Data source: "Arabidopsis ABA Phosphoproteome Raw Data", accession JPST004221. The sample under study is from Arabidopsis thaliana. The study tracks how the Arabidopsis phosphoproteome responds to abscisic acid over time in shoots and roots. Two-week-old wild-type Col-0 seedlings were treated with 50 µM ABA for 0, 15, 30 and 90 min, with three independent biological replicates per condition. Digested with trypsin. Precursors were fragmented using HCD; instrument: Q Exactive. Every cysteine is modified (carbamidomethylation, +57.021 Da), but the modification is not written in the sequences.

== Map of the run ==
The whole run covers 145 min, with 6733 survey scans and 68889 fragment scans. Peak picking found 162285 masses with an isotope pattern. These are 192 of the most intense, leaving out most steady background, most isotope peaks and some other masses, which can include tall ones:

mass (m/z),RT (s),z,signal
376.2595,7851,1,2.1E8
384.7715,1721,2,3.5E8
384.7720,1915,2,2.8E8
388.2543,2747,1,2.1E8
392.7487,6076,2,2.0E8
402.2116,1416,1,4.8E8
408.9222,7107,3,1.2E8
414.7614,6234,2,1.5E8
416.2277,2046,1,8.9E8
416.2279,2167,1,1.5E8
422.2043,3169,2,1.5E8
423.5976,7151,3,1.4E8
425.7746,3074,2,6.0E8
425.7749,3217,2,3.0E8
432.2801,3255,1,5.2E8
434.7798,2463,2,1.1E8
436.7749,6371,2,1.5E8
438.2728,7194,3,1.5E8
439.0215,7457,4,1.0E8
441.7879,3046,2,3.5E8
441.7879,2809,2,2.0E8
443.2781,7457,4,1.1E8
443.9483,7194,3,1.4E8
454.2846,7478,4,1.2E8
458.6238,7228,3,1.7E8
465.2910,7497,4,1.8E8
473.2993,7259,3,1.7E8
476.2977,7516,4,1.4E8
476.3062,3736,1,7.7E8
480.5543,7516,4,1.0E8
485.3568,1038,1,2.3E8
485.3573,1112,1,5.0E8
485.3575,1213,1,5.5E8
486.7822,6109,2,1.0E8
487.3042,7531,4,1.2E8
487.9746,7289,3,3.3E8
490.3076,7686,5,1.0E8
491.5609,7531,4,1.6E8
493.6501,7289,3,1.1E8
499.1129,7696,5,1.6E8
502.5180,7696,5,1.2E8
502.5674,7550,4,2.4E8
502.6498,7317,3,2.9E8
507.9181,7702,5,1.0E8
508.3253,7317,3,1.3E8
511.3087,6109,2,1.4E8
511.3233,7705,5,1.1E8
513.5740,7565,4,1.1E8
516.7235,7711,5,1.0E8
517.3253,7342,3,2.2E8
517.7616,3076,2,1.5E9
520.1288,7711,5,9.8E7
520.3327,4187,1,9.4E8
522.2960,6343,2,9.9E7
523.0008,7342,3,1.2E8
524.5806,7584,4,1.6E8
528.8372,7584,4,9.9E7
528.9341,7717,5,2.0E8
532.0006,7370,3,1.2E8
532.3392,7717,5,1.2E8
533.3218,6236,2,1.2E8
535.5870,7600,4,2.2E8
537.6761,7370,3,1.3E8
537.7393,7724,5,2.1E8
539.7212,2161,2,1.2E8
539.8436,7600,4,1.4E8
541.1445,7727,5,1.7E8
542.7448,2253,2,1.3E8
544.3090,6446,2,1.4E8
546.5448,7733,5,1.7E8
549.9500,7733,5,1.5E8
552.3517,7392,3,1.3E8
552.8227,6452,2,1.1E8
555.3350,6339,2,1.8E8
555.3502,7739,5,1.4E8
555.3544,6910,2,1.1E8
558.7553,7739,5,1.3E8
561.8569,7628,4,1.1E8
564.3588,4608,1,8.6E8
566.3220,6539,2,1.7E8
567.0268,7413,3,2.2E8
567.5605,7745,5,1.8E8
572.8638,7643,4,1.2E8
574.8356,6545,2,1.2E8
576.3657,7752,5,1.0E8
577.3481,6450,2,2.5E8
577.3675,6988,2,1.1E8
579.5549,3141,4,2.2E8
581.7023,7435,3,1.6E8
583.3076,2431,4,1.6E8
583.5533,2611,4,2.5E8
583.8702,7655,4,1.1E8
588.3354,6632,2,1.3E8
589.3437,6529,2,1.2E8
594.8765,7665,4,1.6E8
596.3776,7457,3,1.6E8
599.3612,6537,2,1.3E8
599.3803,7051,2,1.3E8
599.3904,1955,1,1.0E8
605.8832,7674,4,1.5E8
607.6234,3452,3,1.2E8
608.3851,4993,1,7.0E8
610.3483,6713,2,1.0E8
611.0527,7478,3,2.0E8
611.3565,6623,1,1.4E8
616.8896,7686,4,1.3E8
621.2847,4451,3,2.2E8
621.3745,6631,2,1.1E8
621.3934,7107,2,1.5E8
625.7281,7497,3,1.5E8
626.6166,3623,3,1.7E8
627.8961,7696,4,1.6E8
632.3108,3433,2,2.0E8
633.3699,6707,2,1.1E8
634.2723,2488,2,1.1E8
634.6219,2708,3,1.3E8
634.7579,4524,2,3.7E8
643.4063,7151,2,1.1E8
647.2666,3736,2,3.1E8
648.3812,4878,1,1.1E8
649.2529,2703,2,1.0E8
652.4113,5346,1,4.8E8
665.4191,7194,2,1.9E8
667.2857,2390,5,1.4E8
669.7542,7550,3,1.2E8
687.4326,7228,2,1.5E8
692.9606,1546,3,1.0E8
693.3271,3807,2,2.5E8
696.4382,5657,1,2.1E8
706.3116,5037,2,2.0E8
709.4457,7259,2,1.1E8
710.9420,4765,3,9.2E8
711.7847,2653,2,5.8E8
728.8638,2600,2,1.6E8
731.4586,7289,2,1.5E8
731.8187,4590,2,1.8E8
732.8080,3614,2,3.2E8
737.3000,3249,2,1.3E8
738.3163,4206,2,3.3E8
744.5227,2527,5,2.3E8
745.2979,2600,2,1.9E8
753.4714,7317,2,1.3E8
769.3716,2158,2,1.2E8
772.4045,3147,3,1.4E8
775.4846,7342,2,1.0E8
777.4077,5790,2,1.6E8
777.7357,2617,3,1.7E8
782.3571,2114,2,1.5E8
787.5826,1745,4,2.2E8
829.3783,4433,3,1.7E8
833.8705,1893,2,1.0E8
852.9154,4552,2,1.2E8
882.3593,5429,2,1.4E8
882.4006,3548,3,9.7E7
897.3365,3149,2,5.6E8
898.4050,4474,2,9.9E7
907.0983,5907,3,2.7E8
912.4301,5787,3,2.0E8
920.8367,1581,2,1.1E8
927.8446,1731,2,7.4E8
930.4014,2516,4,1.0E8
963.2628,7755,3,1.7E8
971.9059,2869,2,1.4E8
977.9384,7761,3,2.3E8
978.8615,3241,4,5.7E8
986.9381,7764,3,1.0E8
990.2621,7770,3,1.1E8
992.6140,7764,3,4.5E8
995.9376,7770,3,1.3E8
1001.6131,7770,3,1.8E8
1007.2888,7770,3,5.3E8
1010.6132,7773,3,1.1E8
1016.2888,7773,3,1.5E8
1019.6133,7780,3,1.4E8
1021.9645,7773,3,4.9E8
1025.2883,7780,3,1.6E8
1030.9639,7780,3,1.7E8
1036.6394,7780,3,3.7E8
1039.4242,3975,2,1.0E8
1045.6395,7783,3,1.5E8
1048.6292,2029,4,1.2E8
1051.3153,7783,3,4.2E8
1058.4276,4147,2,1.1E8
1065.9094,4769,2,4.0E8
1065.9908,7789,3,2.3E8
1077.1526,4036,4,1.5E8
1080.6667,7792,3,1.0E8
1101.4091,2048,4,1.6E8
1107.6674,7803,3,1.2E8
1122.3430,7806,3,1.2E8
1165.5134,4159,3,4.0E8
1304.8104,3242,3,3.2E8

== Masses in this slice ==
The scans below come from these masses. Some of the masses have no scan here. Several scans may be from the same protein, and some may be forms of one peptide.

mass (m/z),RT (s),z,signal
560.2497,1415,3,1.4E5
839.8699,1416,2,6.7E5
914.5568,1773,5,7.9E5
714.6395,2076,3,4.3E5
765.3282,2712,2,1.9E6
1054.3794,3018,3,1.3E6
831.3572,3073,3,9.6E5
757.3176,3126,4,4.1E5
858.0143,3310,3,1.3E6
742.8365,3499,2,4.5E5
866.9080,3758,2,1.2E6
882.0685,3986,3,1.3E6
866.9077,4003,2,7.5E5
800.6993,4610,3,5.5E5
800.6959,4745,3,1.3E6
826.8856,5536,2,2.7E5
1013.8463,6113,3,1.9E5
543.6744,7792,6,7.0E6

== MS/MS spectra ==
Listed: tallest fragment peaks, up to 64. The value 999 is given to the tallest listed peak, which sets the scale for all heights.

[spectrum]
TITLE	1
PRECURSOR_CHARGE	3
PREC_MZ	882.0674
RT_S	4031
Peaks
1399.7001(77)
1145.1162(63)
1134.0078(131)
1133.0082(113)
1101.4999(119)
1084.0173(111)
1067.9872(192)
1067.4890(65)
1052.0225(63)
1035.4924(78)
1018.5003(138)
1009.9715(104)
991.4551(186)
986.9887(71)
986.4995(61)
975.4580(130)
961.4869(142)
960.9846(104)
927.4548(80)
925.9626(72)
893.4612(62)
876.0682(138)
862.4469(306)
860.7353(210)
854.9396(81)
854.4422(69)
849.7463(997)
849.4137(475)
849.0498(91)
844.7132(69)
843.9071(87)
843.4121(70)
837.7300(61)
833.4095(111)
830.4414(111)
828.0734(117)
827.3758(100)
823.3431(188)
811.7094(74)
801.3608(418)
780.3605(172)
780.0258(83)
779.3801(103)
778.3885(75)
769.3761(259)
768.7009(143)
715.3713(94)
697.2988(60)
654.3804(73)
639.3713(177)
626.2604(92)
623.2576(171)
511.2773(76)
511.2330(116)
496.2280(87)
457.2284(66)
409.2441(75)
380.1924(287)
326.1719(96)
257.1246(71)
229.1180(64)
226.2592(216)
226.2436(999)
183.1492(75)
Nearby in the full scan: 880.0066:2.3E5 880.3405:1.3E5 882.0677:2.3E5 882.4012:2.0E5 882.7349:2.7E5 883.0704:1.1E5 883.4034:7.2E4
Putative IDs: unknown

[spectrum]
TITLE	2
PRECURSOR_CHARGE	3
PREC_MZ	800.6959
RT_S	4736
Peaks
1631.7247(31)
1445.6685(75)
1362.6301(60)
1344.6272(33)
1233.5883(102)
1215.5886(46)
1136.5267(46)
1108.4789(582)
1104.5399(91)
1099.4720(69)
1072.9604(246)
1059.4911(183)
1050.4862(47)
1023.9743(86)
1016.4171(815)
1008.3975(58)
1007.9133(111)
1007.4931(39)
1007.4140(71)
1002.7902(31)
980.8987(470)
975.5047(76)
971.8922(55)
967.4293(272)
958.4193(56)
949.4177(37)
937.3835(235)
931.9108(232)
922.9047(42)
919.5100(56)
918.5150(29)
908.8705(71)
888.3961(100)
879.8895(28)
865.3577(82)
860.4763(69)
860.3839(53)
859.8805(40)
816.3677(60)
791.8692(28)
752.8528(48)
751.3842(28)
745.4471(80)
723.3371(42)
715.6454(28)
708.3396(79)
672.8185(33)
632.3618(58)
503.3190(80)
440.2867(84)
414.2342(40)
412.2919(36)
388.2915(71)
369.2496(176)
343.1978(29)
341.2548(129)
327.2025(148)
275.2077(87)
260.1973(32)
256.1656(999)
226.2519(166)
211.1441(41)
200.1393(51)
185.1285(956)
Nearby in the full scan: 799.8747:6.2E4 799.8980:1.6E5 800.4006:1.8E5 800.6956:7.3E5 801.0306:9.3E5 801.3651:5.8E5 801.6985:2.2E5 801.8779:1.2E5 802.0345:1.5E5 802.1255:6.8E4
Putative IDs:
* AIAIASGSGET[+79.9663]EEEDDLEDLKK: 99%
Protein: Ubiquitin-like modifier-activating enzyme 5 (At1g05350, O23034)
Identified fragments: b2 (185.13), b3 (256.17), y2 (275.21), a4 (341.25), int AIAS (343.20), b4 (369.25), y3 (388.29), a5 (412.29), b5 (440.29), y4 (503.32), y5 (632.36), y11-H2O^2 (672.82), y19^3 (715.65), y12-H3PO4^2 (723.34), y6 (745.45), y14-H3PO4^2 (816.37), y15-H3PO4^2 (859.88), y15-H3PO4^2 M+1 (860.38), y7 (860.48), y14^2 (865.36), y16-H3PO4^2 (888.40), y15^2 (908.87), y17-H3PO4^2 (931.91), y16^2 (937.38), y18-H3PO4^2 (967.43), y17-H2O^2 (971.89), y8 (975.50), y17^2 (980.90), y18-H2O^2 (1007.41), y18-NH3^2 (1007.91), y18^2 (1016.42), y19-H3PO4^2 (1023.97), y20-H3PO4^2 (1059.49), y19^2 (1072.96), y20-H2O^2 (1099.47), y9 (1104.54), y20^2 (1108.48), y10 (1233.59), y11-H2O (1344.63), y11 (1362.63), y12-H3PO4 (1445.67), y14-H3PO4 (1631.72)

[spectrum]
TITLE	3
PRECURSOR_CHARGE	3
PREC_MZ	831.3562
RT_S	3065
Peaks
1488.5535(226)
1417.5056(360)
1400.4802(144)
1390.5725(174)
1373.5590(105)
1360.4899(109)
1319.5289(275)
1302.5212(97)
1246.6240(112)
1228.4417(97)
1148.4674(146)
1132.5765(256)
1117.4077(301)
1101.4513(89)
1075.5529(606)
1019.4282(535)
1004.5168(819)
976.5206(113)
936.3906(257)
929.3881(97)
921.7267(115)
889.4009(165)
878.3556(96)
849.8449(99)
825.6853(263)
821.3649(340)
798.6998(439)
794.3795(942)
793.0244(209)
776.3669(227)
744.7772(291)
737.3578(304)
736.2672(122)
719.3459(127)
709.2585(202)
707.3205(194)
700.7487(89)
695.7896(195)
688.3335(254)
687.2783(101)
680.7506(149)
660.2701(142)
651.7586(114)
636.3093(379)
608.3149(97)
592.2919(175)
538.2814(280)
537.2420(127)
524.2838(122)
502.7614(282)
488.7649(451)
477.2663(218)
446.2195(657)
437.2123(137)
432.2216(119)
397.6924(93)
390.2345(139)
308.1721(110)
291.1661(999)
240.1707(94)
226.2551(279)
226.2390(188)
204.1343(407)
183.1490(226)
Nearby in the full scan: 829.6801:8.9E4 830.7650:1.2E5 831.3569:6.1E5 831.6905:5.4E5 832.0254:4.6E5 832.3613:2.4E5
Putative IDs:
* GIHNDVTGPIAGNET[+79.9663]DNDDSVSGK: 99%
Protein: DNA-directed RNA polymerase I subunit 1 (NRPA1, Q9SVY0)
Identified fragments: y2 (204.13), y3 (291.17), b3 (308.17), y4 (390.23), b8^2 (397.69), b9-H2O^2 (437.21), b9^2 (446.22), y5 (477.27), b10^2 (502.76), b5 (537.24), b11^2 (538.28), y6 (592.29), a6 (608.31), b6 (636.31), y13-H3PO4^2 (660.27), y12^2 (680.75), b14^2 (688.33), y14-H3PO4^2 (695.79), y13-NH3^2 (700.75), y7 (707.32), y13^2 (709.26), b7-H2O (719.35), y14-NH3^2 (736.27), b7 (737.36), y14^2 (744.78), b8-H2O (776.37), b8 (794.38), precursor-H3PO4^3 (798.70), y8 (821.36), precursor-NH3^3 (825.69), y16^2 (849.84), y17^2 (878.36), y9 (936.39), a10 (976.52), b10 (1004.52), y10-H3PO4 (1019.43), b11 (1075.55), b21^2 (1101.45), y10 (1117.41), b12 (1132.58), y11-H3PO4 (1148.47), y11-H2O (1228.44), b13 (1246.62), y13-H3PO4 (1319.53), y12 (1360.49), y14-H3PO4 (1390.57), y13-NH3 (1400.48), y13 (1417.51), y14 (1488.55)

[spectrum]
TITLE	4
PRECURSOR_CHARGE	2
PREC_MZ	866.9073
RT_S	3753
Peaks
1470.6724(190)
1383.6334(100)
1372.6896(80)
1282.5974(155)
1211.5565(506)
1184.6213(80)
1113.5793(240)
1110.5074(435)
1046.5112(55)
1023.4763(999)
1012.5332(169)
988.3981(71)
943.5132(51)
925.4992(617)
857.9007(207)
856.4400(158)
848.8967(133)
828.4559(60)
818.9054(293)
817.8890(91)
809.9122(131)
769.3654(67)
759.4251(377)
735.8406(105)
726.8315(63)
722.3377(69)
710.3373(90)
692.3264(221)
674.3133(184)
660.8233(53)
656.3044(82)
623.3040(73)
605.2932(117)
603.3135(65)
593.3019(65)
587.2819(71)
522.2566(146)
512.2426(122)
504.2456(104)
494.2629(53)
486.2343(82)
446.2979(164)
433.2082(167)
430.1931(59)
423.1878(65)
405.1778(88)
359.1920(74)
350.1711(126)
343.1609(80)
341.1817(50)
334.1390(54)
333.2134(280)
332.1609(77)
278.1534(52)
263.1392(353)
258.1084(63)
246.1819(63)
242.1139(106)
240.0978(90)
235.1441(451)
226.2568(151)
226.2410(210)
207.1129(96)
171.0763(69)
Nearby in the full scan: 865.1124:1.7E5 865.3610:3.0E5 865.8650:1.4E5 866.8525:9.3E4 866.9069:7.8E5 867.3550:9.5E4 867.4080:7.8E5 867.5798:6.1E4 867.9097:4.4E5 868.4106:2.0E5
Putative IDs:
* VYSTATSPS[+79.9663]PSEISVK: 50%
* VYSTATSPS[+79.9663]PSELSVK: 50%
The I/L forms fit the peaks equally well.
Protein: Metal-dependent protein hydrolase (MJC20.7, F4K000)
Identified fragments, assuming the first: a2 (235.14), y2 (246.18), b2 (263.14), b3-H2O (332.16), y3 (333.21), b3 (350.17), int YSTA (423.19), b4-H2O (433.21), y4 (446.30), a5 (494.26), b5-H2O (504.25), y9^2 (512.24), b5 (522.26), b6-H2O (605.29), b6 (623.30), y13^2 (692.33), b7 (710.34), y14-H2O^2 (726.83), y14^2 (735.84), y7 (759.43), precursor-H2O^2 (857.90), y9-H3PO4 (925.50), y10-H3PO4 (1012.53), y9 (1023.48), y10 (1110.51), y11-H3PO4 (1113.58), y12-H3PO4 (1184.62), y11 (1211.56), y12 (1282.60), y14-H3PO4 (1372.69), y13 (1383.63), y14 (1470.67)

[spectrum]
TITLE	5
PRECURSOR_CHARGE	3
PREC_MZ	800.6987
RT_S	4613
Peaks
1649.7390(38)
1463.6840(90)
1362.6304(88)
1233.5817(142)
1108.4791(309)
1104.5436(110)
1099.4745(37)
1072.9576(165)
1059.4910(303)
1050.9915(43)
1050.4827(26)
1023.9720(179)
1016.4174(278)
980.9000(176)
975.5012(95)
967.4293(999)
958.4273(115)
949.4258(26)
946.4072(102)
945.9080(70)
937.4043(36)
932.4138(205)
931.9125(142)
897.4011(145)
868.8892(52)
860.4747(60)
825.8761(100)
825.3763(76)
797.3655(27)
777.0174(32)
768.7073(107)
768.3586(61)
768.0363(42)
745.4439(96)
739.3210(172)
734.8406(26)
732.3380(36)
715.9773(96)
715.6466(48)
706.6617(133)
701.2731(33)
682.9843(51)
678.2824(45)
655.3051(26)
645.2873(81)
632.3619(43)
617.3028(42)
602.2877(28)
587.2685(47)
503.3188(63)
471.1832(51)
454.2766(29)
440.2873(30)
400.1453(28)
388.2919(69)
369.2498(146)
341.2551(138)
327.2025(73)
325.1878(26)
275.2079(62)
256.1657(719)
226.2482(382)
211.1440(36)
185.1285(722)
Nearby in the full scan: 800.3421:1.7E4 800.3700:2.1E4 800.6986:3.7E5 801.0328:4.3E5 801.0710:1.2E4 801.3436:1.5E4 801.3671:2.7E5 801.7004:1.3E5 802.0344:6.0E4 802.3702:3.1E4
The same precursor as scan 2, but 2 min earlier. A modification may sit on another residue here, which would move the fragments between the two sites. The peaks in common include scan 2's y9, y10, y11, y17^2, y18^2, y19^2, y19^3 and y20^2.
Putative IDs:
* AIAIAS[+79.9663]GSGETEEEDDLEDLKK: 99%
Protein: Ubiquitin-like modifier-activating enzyme 5 (At1g05350, O23034)
Identified fragments: b2 (185.13), b3 (256.17), y2 (275.21), a4 (341.26), b4 (369.25), y3 (388.29), b5 (440.29), y4 (503.32), y5 (632.36), y19^3 (715.65), y19^3 M+1 (715.98), y12^2 (732.34), y20^3 (739.32), y6 (745.44), precursor-H3PO4^3 (768.04), y21^3 (777.02), y14^2 (825.38), y14^2 M+1 (825.88), y7 (860.47), y15^2 (868.89), y16^2 (897.40), y17-H3PO4^2 (931.91), y17-H3PO4^2 M+1 (932.41), b10 (937.40), y18-H3PO4^2 (967.43), y8 (975.50), y17^2 (980.90), y18^2 (1016.42), y19-H3PO4^2 (1023.97), y20-H3PO4^2 (1059.49), y19^2 (1072.96), y20-H2O^2 (1099.47), y9 (1104.54), y20^2 (1108.48), y10 (1233.58), y11 (1362.63), y12 (1463.68), y14 (1649.74)

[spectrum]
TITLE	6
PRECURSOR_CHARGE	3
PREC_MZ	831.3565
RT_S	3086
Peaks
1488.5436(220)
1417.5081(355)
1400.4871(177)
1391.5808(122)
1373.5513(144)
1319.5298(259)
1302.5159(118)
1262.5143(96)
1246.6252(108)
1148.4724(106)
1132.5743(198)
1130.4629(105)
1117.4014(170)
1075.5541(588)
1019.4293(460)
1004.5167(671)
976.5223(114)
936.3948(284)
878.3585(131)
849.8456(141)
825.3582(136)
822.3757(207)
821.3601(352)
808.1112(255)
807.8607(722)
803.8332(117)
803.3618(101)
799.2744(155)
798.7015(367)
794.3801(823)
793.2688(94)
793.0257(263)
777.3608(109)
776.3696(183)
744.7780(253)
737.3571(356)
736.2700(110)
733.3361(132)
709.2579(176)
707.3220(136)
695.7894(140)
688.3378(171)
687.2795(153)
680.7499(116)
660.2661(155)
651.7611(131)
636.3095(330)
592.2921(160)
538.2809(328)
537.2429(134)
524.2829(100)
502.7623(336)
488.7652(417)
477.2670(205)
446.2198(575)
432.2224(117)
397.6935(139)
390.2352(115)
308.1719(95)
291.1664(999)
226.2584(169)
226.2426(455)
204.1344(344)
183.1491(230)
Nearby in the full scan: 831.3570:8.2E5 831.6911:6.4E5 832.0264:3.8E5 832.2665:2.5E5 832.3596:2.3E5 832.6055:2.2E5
The same precursor as scan 3 and at about the same time. The peaks in common include scan 3's y10, y12^2, y13, y13^2, y14, y14^2, y16^2 and y17^2.
Putative IDs:
* GIHNDVTGPIAGNET[+79.9663]DNDDSVSGK: 99%
Protein: DNA-directed RNA polymerase I subunit 1 (NRPA1, Q9SVY0)
Identified fragments: y2 (204.13), y3 (291.17), b3 (308.17), y4 (390.24), b8^2 (397.69), b9^2 (446.22), y5 (477.27), b10^2 (502.76), b5 (537.24), b11^2 (538.28), y6 (592.29), b6 (636.31), y13-H3PO4^2 (660.27), y12^2 (680.75), b14^2 (688.34), y14-H3PO4^2 (695.79), y7 (707.32), y13^2 (709.26), y14-NH3^2 (736.27), b7 (737.36), y14^2 (744.78), b8-H2O (776.37), b8 (794.38), precursor-H3PO4^3 (798.70), y8 (821.36), precursor-H2O^3 (825.36), y16^2 (849.85), y17^2 (878.36), y9 (936.39), a10 (976.52), b10 (1004.52), y10-H3PO4 (1019.43), b11 (1075.55), y10 (1117.40), b12 (1132.57), y11-H3PO4 (1148.47), b13 (1246.63), y12-H3PO4 (1262.51), y13-H3PO4 (1319.53), y13-NH3 (1400.49), y13 (1417.51), y14 (1488.54)

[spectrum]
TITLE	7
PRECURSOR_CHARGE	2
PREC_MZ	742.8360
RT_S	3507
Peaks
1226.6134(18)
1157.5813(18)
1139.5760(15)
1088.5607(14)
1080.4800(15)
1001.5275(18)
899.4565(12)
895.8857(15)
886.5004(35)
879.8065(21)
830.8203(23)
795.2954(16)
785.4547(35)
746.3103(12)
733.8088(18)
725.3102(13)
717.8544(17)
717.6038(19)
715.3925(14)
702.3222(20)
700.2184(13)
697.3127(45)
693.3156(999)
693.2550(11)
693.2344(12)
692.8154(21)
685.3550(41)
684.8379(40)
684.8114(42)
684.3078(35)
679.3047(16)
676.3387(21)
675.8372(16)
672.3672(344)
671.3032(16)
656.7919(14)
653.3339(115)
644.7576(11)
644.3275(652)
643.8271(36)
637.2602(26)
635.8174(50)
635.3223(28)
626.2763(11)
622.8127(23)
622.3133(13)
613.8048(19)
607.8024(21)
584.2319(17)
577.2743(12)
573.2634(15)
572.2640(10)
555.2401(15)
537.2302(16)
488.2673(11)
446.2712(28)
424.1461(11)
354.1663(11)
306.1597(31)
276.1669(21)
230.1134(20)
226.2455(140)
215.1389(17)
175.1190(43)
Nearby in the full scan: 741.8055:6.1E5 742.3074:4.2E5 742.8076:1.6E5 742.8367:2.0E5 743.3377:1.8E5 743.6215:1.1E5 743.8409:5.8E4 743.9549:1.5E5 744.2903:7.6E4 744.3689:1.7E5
Putative IDs:
* AASS[+79.9663]SDTLPEGLTR: 90%
* AASSS[+79.9663]DTLPEGLTR: 5%
The site of the modification is ambiguous.
Protein: Ubiquitin-like modifier-activating enzyme 5 (At1g05350, O23034)
Identified fragments, assuming the first: y1 (175.12), b3 (230.11), y2 (276.17), y4 (446.27), y12-H3PO4^2 (622.81), y6 (672.37), b7 (700.22), y7 (785.45), b8-H2O (795.30), y8 (886.50), y9 (1001.53), y10 (1088.56), y11-H3PO4 (1157.58)

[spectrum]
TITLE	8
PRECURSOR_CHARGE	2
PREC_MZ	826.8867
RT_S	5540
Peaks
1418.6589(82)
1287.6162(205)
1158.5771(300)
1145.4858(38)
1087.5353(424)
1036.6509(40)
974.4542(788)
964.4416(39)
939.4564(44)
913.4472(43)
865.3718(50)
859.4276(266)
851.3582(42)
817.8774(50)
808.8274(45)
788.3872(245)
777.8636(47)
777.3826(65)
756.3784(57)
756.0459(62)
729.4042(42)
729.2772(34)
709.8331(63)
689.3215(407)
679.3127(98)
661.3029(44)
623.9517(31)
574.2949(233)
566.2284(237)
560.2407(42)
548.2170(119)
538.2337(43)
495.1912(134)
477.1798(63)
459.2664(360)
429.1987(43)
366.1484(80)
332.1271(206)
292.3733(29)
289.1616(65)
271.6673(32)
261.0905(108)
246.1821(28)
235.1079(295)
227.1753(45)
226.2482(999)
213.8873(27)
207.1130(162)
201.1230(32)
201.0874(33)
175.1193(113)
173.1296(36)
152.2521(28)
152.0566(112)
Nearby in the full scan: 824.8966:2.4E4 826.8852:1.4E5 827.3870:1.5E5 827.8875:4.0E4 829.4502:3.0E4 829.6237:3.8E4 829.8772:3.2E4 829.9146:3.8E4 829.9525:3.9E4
Putative IDs:
* SFMEAIDAVDN[+0.9840]GINR: 99%
Protein: Metal-dependent protein hydrolase (MJC20.7, F4K000)
Identified fragments: y1 (175.12), int EA (201.09), a2 (207.11), b2 (235.11), int ME (261.09), y2 (289.16), int MEA (332.13), b3 (366.15), int EAID (429.20), y4 (459.27), b4-H2O (477.18), b4 (495.19), a5 (538.23), b5-H2O (548.22), b5 (566.23), y5 (574.29), b6-H2O (661.30), b6 (679.31), y6 (689.32), y13^2 (709.83), y7 (788.39), precursor-H2O^2 (817.88), y8 (859.43), b8 (865.37), b9 (964.44), y9 (974.45), y10 (1087.54), y11 (1158.58), y12 (1287.62), y13 (1418.66)

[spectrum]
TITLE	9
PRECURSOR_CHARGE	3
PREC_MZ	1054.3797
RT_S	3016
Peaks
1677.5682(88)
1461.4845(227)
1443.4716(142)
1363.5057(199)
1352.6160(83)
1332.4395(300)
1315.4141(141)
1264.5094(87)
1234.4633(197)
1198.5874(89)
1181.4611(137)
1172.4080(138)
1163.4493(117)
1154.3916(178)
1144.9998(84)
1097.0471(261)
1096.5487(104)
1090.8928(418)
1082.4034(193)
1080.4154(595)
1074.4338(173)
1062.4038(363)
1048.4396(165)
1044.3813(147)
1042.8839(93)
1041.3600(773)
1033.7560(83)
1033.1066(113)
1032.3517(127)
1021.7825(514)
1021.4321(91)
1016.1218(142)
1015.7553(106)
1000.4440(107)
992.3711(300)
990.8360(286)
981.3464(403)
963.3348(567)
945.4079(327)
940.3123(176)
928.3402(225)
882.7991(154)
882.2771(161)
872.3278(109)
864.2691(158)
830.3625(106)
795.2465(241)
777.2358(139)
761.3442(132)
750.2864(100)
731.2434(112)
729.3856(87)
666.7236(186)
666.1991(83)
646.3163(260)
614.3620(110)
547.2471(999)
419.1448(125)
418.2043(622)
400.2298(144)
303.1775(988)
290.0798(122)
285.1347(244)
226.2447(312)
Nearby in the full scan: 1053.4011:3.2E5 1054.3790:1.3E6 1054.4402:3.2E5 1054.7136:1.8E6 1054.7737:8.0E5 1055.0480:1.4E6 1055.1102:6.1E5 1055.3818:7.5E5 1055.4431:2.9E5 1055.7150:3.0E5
Putative IDs:
* SSDESCESVVTTDSSEECEDS[+79.9663]DVEDQR: 99%
Protein: DNA-directed RNA polymerase I subunit 1 (NRPA1, Q9SVY0)
Identified fragments: int CE (290.08), y2 (303.18), y3 (418.20), b4 (419.14), y4 (547.25), y5 (646.32), b6 (666.20), y10^2 (666.72), y11^2 (731.24), y6 (761.34), b7-H2O (777.24), b7 (795.25), y7-H3PO4 (830.36), b8-H2O (864.27), b8 (882.28), y14^2 (882.80), y7 (928.34), y15^2 (940.31), b9-H2O (963.33), b9 (981.35), y16^2 (990.84), y17-H3PO4^2 (992.37), y17-H2O^2 (1032.35), y17^2 (1041.36), b10-H2O (1062.40), y9-H3PO4 (1074.43), b10 (1080.42), y18^2 (1090.89), y9-H2O (1154.39), b11-H2O (1163.45), y9 (1172.41), b11 (1181.46), y10-H3PO4 (1234.46), b12-H2O (1264.51), y10-NH3 (1315.41), y10 (1332.44), y11-H3PO4 (1363.51), y11-H2O (1443.47), y11 (1461.48), y13 (1677.57)

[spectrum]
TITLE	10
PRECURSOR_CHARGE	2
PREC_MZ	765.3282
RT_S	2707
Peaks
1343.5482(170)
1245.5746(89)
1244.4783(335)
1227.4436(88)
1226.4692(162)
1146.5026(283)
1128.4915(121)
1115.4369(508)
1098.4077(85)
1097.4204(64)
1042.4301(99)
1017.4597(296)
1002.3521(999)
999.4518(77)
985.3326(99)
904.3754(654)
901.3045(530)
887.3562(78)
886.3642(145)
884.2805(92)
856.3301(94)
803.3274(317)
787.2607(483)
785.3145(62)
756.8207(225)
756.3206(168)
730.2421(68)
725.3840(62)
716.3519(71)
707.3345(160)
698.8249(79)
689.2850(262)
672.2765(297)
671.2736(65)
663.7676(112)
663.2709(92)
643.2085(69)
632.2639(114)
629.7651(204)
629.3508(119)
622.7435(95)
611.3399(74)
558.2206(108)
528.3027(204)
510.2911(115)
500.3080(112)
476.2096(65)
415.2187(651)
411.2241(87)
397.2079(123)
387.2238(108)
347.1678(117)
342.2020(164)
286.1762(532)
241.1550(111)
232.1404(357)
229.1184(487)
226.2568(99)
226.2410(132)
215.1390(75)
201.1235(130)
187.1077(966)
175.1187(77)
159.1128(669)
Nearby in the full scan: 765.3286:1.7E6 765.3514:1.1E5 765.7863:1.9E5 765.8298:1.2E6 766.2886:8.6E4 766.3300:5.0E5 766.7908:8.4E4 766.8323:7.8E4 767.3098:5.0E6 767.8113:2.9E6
Putative IDs:
* SVVELTNGSS[+79.9663]EDGR: 90%
* SVVELTNGS[+79.9663]SEDGR: 5%
The site of the modification is ambiguous.
Protein: Oligouridylate-binding protein 1A (UBP1A, Q9SYG4)
Identified fragments, assuming the first: a2 (159.11), y1 (175.12), b2 (187.11), int VE-CO (201.12), int LT (215.14), int VE (229.12), y2 (232.14), b3 (286.18), int VEL (342.20), y3 (347.17), a4 (387.22), b4-H2O (397.21), b4 (415.22), y4 (476.21), a5 (500.31), b5-H2O (510.29), b5 (528.30), y10^2 (558.22), b6-H2O (611.34), y11^2 (622.74), b6 (629.35), y6-H3PO4 (632.26), y5 (643.21), y12-H2O^2 (663.27), y12-NH3^2 (663.77), y12^2 (672.28), y7-H3PO4 (689.29), b7-H2O (725.38), y6 (730.24), precursor-H2O^2 (756.32), precursor-NH3^2 (756.82), y7 (787.26), y8-H3PO4 (803.33), y8-NH3 (884.28), y8 (901.30), y9-H3PO4 (904.38), y9-NH3 (985.33), y9 (1002.35), y10-H3PO4 (1017.46), y10-H2O (1097.42), y10-NH3 (1098.41), y10 (1115.44), y11-H3PO4 (1146.50), y11-H2O (1226.47), y11-NH3 (1227.44), y11 (1244.48), y12-H3PO4 (1245.57), y12 (1343.55)

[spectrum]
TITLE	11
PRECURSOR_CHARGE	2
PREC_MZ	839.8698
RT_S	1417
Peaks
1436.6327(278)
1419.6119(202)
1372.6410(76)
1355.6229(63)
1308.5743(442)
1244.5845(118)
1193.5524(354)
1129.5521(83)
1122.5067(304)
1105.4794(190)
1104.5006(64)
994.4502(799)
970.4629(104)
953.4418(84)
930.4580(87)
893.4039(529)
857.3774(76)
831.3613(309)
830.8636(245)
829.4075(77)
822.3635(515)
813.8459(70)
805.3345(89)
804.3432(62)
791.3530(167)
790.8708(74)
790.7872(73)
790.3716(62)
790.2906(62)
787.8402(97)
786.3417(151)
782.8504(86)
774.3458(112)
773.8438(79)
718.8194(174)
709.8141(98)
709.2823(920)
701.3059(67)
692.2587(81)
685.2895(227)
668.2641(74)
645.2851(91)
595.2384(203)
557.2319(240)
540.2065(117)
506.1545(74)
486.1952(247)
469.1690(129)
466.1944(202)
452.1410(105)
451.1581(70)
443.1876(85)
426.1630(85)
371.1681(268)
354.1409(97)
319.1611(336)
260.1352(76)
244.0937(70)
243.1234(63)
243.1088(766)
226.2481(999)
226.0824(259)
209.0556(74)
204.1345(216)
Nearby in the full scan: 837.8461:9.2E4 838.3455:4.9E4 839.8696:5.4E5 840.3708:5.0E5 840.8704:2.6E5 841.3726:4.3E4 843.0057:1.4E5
Putative IDs:
* NQQDAQTAINEM[+15.9949]N[+0.9840]GK: 99%
Protein: Oligouridylate-binding protein 1A (UBP1A, Q9SYG4) (or a close relative)
Identified fragments: y2 (204.13), b2-NH3 (226.08), b2 (243.11), int QD (244.09), y3 (319.16), b3-NH3 (354.14), b3 (371.17), int QQDA (443.19), y4 (466.19), b4-NH3 (469.17), b4 (486.20), int NEM[+15.9949]N[+0.9840] (506.15), b5-NH3 (540.21), b5 (557.23), y5 (595.24), y6-CH4SO (645.29), b6-NH3 (668.26), b6 (685.29), y6-NH3 (692.26), y6 (709.28), y13-H2O^2 (709.81), y13^2 (718.82), y14-H2O^2 (773.84), y14-H2O^2 M+1 (774.35), y14^2 (782.85), b7 (786.34), y7-NH3 (805.33), y7 (822.36), y8-CH4SO (829.41), precursor-H2O^2 (830.86), precursor-NH3^2 (831.36), b8 (857.38), y8 (893.40), y9-CH4SO (930.46), b9-NH3 (953.44), b9 (970.46), y9 (994.45), y10-H2O (1104.50), y10-NH3 (1105.48), y10 (1122.51), y11-CH4SO (1129.55), y11 (1193.55), y12 (1308.57), y13-CH4SO (1372.64), y13-NH3 (1419.61), y13 (1436.63)

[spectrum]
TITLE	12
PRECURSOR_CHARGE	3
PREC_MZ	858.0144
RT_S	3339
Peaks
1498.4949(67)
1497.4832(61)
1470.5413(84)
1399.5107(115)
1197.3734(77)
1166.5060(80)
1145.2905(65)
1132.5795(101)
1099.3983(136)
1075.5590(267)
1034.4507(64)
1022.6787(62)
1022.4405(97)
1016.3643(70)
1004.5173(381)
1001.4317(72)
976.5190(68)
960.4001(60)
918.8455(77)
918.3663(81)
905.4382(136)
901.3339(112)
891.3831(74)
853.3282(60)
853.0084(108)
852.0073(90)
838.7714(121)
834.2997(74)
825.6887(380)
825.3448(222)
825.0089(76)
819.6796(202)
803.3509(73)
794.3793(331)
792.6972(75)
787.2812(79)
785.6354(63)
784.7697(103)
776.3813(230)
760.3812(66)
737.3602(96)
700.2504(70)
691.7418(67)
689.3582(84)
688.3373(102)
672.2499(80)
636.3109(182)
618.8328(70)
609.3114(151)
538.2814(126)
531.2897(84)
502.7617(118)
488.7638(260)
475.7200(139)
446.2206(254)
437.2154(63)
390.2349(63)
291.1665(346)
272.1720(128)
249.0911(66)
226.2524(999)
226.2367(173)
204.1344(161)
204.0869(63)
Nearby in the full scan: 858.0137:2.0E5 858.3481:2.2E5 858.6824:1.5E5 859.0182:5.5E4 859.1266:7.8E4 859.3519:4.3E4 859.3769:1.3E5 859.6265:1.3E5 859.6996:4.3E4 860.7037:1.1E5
Relative to scan 6, this peptide measures about 79.97 Da heavier. Shared peaks include scan 6's b10^2, b11, b11^2, b12, b14^2, y2, y3 and y4. Moved by the same mass: that scan's y7 to 787.28, y8 to 901.33, y9 to 1016.36, y10 to 1197.37, y13 to 1497.48.
Putative IDs:
* GIHNDVTGPIAGNET[+79.9663]DNDDS[+79.9663]VSGK: 99%
Protein: DNA-directed RNA polymerase I subunit 1 (NRPA1, Q9SVY0)
Identified fragments: y2 (204.13), y3 (291.17), y4 (390.23), b9-H2O^2 (437.22), b9^2 (446.22), b10^2 (502.76), b11^2 (538.28), b6 (636.31), b14^2 (688.34), y13-H3PO4^2 (700.25), b7 (737.36), y14^2 (784.77), y7 (787.28), b8 (794.38), y8-H3PO4 (803.35), precursor-H2O^3 (852.01), y8 (901.33), a10 (976.52), b10 (1004.52), y9 (1016.36), b11 (1075.56), y10-H3PO4 (1099.40), b12 (1132.58), y10 (1197.37), y13-H3PO4 (1399.51), y14-H3PO4 (1470.54), y13 (1497.48), y13 M+1 (1498.49)

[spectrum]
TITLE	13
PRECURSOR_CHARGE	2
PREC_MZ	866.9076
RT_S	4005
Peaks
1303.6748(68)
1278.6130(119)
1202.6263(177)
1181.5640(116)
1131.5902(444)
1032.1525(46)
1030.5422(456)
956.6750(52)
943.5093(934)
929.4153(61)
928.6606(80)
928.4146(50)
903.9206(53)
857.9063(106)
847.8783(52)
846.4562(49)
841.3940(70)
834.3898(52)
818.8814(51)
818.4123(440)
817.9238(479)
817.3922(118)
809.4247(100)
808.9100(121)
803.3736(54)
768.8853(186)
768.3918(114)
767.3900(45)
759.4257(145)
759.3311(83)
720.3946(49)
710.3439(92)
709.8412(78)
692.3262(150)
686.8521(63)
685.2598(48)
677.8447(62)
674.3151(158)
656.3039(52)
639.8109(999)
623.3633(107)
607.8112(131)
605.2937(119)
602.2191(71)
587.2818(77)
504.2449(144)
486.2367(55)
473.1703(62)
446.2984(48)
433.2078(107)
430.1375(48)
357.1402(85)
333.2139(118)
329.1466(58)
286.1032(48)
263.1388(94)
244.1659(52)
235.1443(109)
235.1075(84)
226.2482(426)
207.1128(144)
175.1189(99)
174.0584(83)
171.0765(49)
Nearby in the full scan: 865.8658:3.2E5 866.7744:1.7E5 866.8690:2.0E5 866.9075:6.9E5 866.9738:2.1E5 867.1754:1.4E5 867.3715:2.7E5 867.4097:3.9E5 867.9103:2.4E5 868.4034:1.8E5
Putative IDs:
* VYS[+79.9663]TATSPSPSEISVK: 50%
* VYS[+79.9663]TATSPSPSELSVK: 50%
The I/L forms fit the peaks equally well.
Protein: Metal-dependent protein hydrolase (MJC20.7, F4K000)
Identified fragments, assuming the first: a2 (235.14), b2 (263.14), y3 (333.21), b3 (430.14), b4-H3PO4 (433.21), y4 (446.30), b5-H3PO4 (504.24), b5 (602.22), b6-H3PO4 (605.29), b6-H2O (685.26), y14-H3PO4^2 (686.85), b7-H3PO4 (692.33), y7 (759.43), precursor-H3PO4^2 (817.92), y8 (846.46), precursor-H2O^2 (857.91), y9 (943.51), y10 (1030.54), y11 (1131.59), y12 (1202.63), y13 (1303.67)

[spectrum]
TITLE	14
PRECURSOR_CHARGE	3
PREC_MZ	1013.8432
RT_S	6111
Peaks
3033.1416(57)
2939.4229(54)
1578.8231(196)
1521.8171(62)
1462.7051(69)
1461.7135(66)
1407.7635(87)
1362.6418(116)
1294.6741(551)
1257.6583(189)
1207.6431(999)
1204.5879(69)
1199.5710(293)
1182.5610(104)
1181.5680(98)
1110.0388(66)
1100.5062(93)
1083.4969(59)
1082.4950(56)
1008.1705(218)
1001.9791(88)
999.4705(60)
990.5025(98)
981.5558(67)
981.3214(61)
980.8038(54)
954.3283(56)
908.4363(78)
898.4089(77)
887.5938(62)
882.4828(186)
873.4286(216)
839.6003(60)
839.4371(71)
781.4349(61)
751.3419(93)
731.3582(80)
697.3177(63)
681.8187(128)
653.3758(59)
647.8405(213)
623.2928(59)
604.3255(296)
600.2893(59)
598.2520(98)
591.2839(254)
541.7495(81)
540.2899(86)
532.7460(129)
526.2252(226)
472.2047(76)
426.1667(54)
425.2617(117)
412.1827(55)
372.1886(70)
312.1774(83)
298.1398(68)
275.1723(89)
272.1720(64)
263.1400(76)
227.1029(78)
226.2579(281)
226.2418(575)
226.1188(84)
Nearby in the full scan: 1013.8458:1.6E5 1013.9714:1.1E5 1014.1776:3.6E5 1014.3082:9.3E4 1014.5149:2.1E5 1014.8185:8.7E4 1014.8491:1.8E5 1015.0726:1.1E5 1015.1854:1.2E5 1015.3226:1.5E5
Putative IDs:
* APENNPQFTTVYVGNLSPEVTQLDLHR: 85%
* PAENNPQFTTVYVGNLSPEVTQLDLHR: 15%
The peaks leave doubt about the order of one residue pair.
Protein: Oligouridylate-binding protein 1A (UBP1A, Q9SYG4)
Identified fragments, assuming the first: int PQ (226.12), int PE (227.10), int VY (263.14), b3 (298.14), y2 (312.18), int GNLS (372.19), b4 (412.18), y3 (425.26), b5 (526.23), y4 (540.29), y10^2 (604.33), y11^2 (647.84), y5 (653.38), b7 (751.34), y6 (781.43), y15^2 (839.44), y7 (882.48), b8 (898.41), y8 (981.56), b9 (999.47), precursor-NH3^3 (1008.17), b10-H2O (1082.50), b10-H2O M+1 (1083.50), b10 (1100.51), b11-H2O (1181.57), b11-NH3 (1182.56), b11 (1199.57), y10 (1207.64), y22^2 (1257.66), y11 (1294.67), b12 (1362.64), y12 (1407.76), b13 (1461.71), b13 M+1 (1462.71), y13 (1521.82), y14 (1578.82)

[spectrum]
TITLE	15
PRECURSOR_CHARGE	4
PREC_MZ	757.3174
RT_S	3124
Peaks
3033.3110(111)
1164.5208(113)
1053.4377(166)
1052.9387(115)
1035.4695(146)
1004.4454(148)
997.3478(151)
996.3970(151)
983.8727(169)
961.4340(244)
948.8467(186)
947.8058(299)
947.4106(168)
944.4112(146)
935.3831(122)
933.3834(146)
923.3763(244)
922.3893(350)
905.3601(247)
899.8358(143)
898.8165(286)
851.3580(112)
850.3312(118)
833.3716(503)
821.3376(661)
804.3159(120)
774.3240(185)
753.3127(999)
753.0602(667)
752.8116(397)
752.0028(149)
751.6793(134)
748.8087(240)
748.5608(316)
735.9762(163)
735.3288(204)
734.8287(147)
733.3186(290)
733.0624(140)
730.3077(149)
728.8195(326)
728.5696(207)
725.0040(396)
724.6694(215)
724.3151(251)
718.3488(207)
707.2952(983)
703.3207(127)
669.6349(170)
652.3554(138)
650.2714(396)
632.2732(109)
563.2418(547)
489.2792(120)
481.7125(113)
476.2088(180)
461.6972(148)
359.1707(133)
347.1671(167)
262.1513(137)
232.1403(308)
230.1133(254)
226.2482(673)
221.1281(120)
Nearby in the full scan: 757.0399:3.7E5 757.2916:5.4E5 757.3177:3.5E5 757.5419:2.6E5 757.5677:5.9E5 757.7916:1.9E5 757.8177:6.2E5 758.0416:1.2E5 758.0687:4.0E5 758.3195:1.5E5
Putative IDs:
* GATFGEDKHS[+79.9663]SDGKS[+79.9663]VVELTNGSSEDGR: 35%
* GATFGEDKHSS[+79.9663]DGKS[+79.9663]VVELTNGSSEDGR: 30%
* GATFGEDKHS[+79.9663]S[+79.9663]DGKSVVELTNGSSEDGR: 25%
The site of the modification is ambiguous.
Protein: Oligouridylate-binding protein 1A (UBP1A, Q9SYG4)
Identified fragments, assuming the first: b3 (230.11), y2 (232.14), y3 (347.17), b4-H2O (359.17), y9^2 (461.70), y4 (476.21), b6 (563.24), y6 (650.27), y7 (707.30), b20^3 (735.98), precursor-H2O^4 (752.81), precursor-NH3^4 (753.06), precursor-NH3^4 M+1 (753.31), y8-NH3 (804.32), y8 (821.34), y9-NH3 (905.36), y9 (922.39), b18-H3PO4^2 (947.41), b18^2 (996.40), y10 (1035.47), b19^2 (1052.94), b19^2 M+1 (1053.44), y11 (1164.52)

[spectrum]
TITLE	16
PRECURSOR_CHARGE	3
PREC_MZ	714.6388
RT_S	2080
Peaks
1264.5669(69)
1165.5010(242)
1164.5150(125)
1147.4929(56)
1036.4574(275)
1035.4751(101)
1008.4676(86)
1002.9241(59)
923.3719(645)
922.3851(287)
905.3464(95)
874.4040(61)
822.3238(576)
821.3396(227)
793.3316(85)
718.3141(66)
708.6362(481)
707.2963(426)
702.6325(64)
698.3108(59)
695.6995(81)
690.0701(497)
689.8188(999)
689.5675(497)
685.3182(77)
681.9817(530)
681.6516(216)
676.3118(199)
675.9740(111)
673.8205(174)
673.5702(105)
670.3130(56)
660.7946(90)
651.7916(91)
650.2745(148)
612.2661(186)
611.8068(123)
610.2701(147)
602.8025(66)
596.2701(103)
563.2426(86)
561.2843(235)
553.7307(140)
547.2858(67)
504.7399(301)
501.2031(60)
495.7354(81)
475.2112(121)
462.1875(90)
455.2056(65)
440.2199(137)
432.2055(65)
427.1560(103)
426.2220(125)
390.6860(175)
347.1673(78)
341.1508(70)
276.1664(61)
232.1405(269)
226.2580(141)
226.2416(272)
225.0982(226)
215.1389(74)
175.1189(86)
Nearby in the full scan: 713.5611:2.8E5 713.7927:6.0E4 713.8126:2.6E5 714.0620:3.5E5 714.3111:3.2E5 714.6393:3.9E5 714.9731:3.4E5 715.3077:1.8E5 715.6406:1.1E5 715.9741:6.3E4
Against scan 10, this peptide measures about 612.25 Da heavier. The peaks in common include that scan's y1, y2 and y3.
Putative IDs:
* HSSDGKS[+79.9663]VVELTN[+0.9840]GSSEDGR: 90%
Protein: Oligouridylate-binding protein 1A (UBP1A, Q9SYG4)
Identified fragments: y1 (175.12), int LT (215.14), b2 (225.10), y2 (232.14), b7-H3PO4^2 (341.15), y3 (347.17), b8-H3PO4^2 (390.69), b4 (427.16), b9-H3PO4^2 (440.22), y9^2 (462.19), b10-H3PO4^2 (504.74), b10^2 (553.73), b11-H3PO4^2 (561.28), y5 (563.24), b11^2 (610.27), b12-H3PO4^2 (611.81), y6 (650.27), b12-H2O^2 (651.79), b12^2 (660.79), precursor-H3PO4^3 (681.98), y7 (707.30), precursor-H2O^3 (708.64), b13^2 (718.31), y8 (822.32), y9 (923.37), y19^2 (1002.92), b10-H3PO4 (1008.47), y10 (1036.46), y11-H2O (1147.49), y11 (1165.50), y12 (1264.57)

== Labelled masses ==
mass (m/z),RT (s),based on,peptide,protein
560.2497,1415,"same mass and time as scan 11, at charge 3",NQQDAQTAINEM[+15.9949]N[+0.9840]GK,UBP1A (or a close relative)
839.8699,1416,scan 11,NQQDAQTAINEM[+15.9949]N[+0.9840]GK,UBP1A (or a close relative)
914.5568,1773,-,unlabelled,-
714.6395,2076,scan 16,HSSDGKS[+79.9663]VVELTN[+0.9840]GSSEDGR,UBP1A
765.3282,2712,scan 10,SVVELTNGSS[+79.9663]EDGR (site uncertain),UBP1A
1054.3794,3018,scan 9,SSDESCESVVTTDSSEECEDS[+79.9663]DVEDQR,NRPA1
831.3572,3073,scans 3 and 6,GIHNDVTGPIAGNET[+79.9663]DNDDSVSGK,NRPA1
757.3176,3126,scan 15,GATFGEDKHS[+79.9663]SDGKS[+79.9663]VVELTNGSSEDGR (site uncertain),UBP1A
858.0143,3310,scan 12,GIHNDVTGPIAGNET[+79.9663]DNDDS[+79.9663]VSGK,NRPA1
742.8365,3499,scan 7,AASS[+79.9663]SDTLPEGLTR (site uncertain),At1g05350
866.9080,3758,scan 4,VYSTATSPS[+79.9663]PSEISVK (I or L uncertain),MJC20.7
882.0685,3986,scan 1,unlabelled,-
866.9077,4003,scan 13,VYS[+79.9663]TATSPSPSEISVK (I or L uncertain),MJC20.7
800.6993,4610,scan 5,AIAIAS[+79.9663]GSGETEEEDDLEDLKK,At1g05350
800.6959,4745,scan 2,AIAIASGSGET[+79.9663]EEEDDLEDLKK,At1g05350
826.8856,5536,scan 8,SFMEAIDAVDN[+0.9840]GINR,MJC20.7
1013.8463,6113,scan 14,APENNPQFTTVYVGNLSPEVTQLDLHR,UBP1A
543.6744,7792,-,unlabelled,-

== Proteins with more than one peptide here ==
- Scans 2, 5 and 7: 2 peptides of Ubiquitin-like modifier-activating enzyme 5 (At1g05350, O23034). These scans cover residues 378-391 and 402-423 of its 431 residues.
- Scans 3, 6, 9 and 12: 2 peptides of DNA-directed RNA polymerase I subunit 1 (NRPA1, Q9SVY0). These scans cover residues 163-189 and 1312-1335 of its 1670 residues.
- Scans 4, 8 and 13: 2 peptides of Metal-dependent protein hydrolase (MJC20.7, F4K000). These scans cover residues 36-51 and 168-182 of its 373 residues.
- Scans 10, 11, 14, 15 and 16: 5 peptides of Oligouridylate-binding protein 1A (UBP1A, Q9SYG4). These scans cover residues 198-212, 227-254 and 261-287 of its 426 residues. 1 of the peptides could also come from a close relative.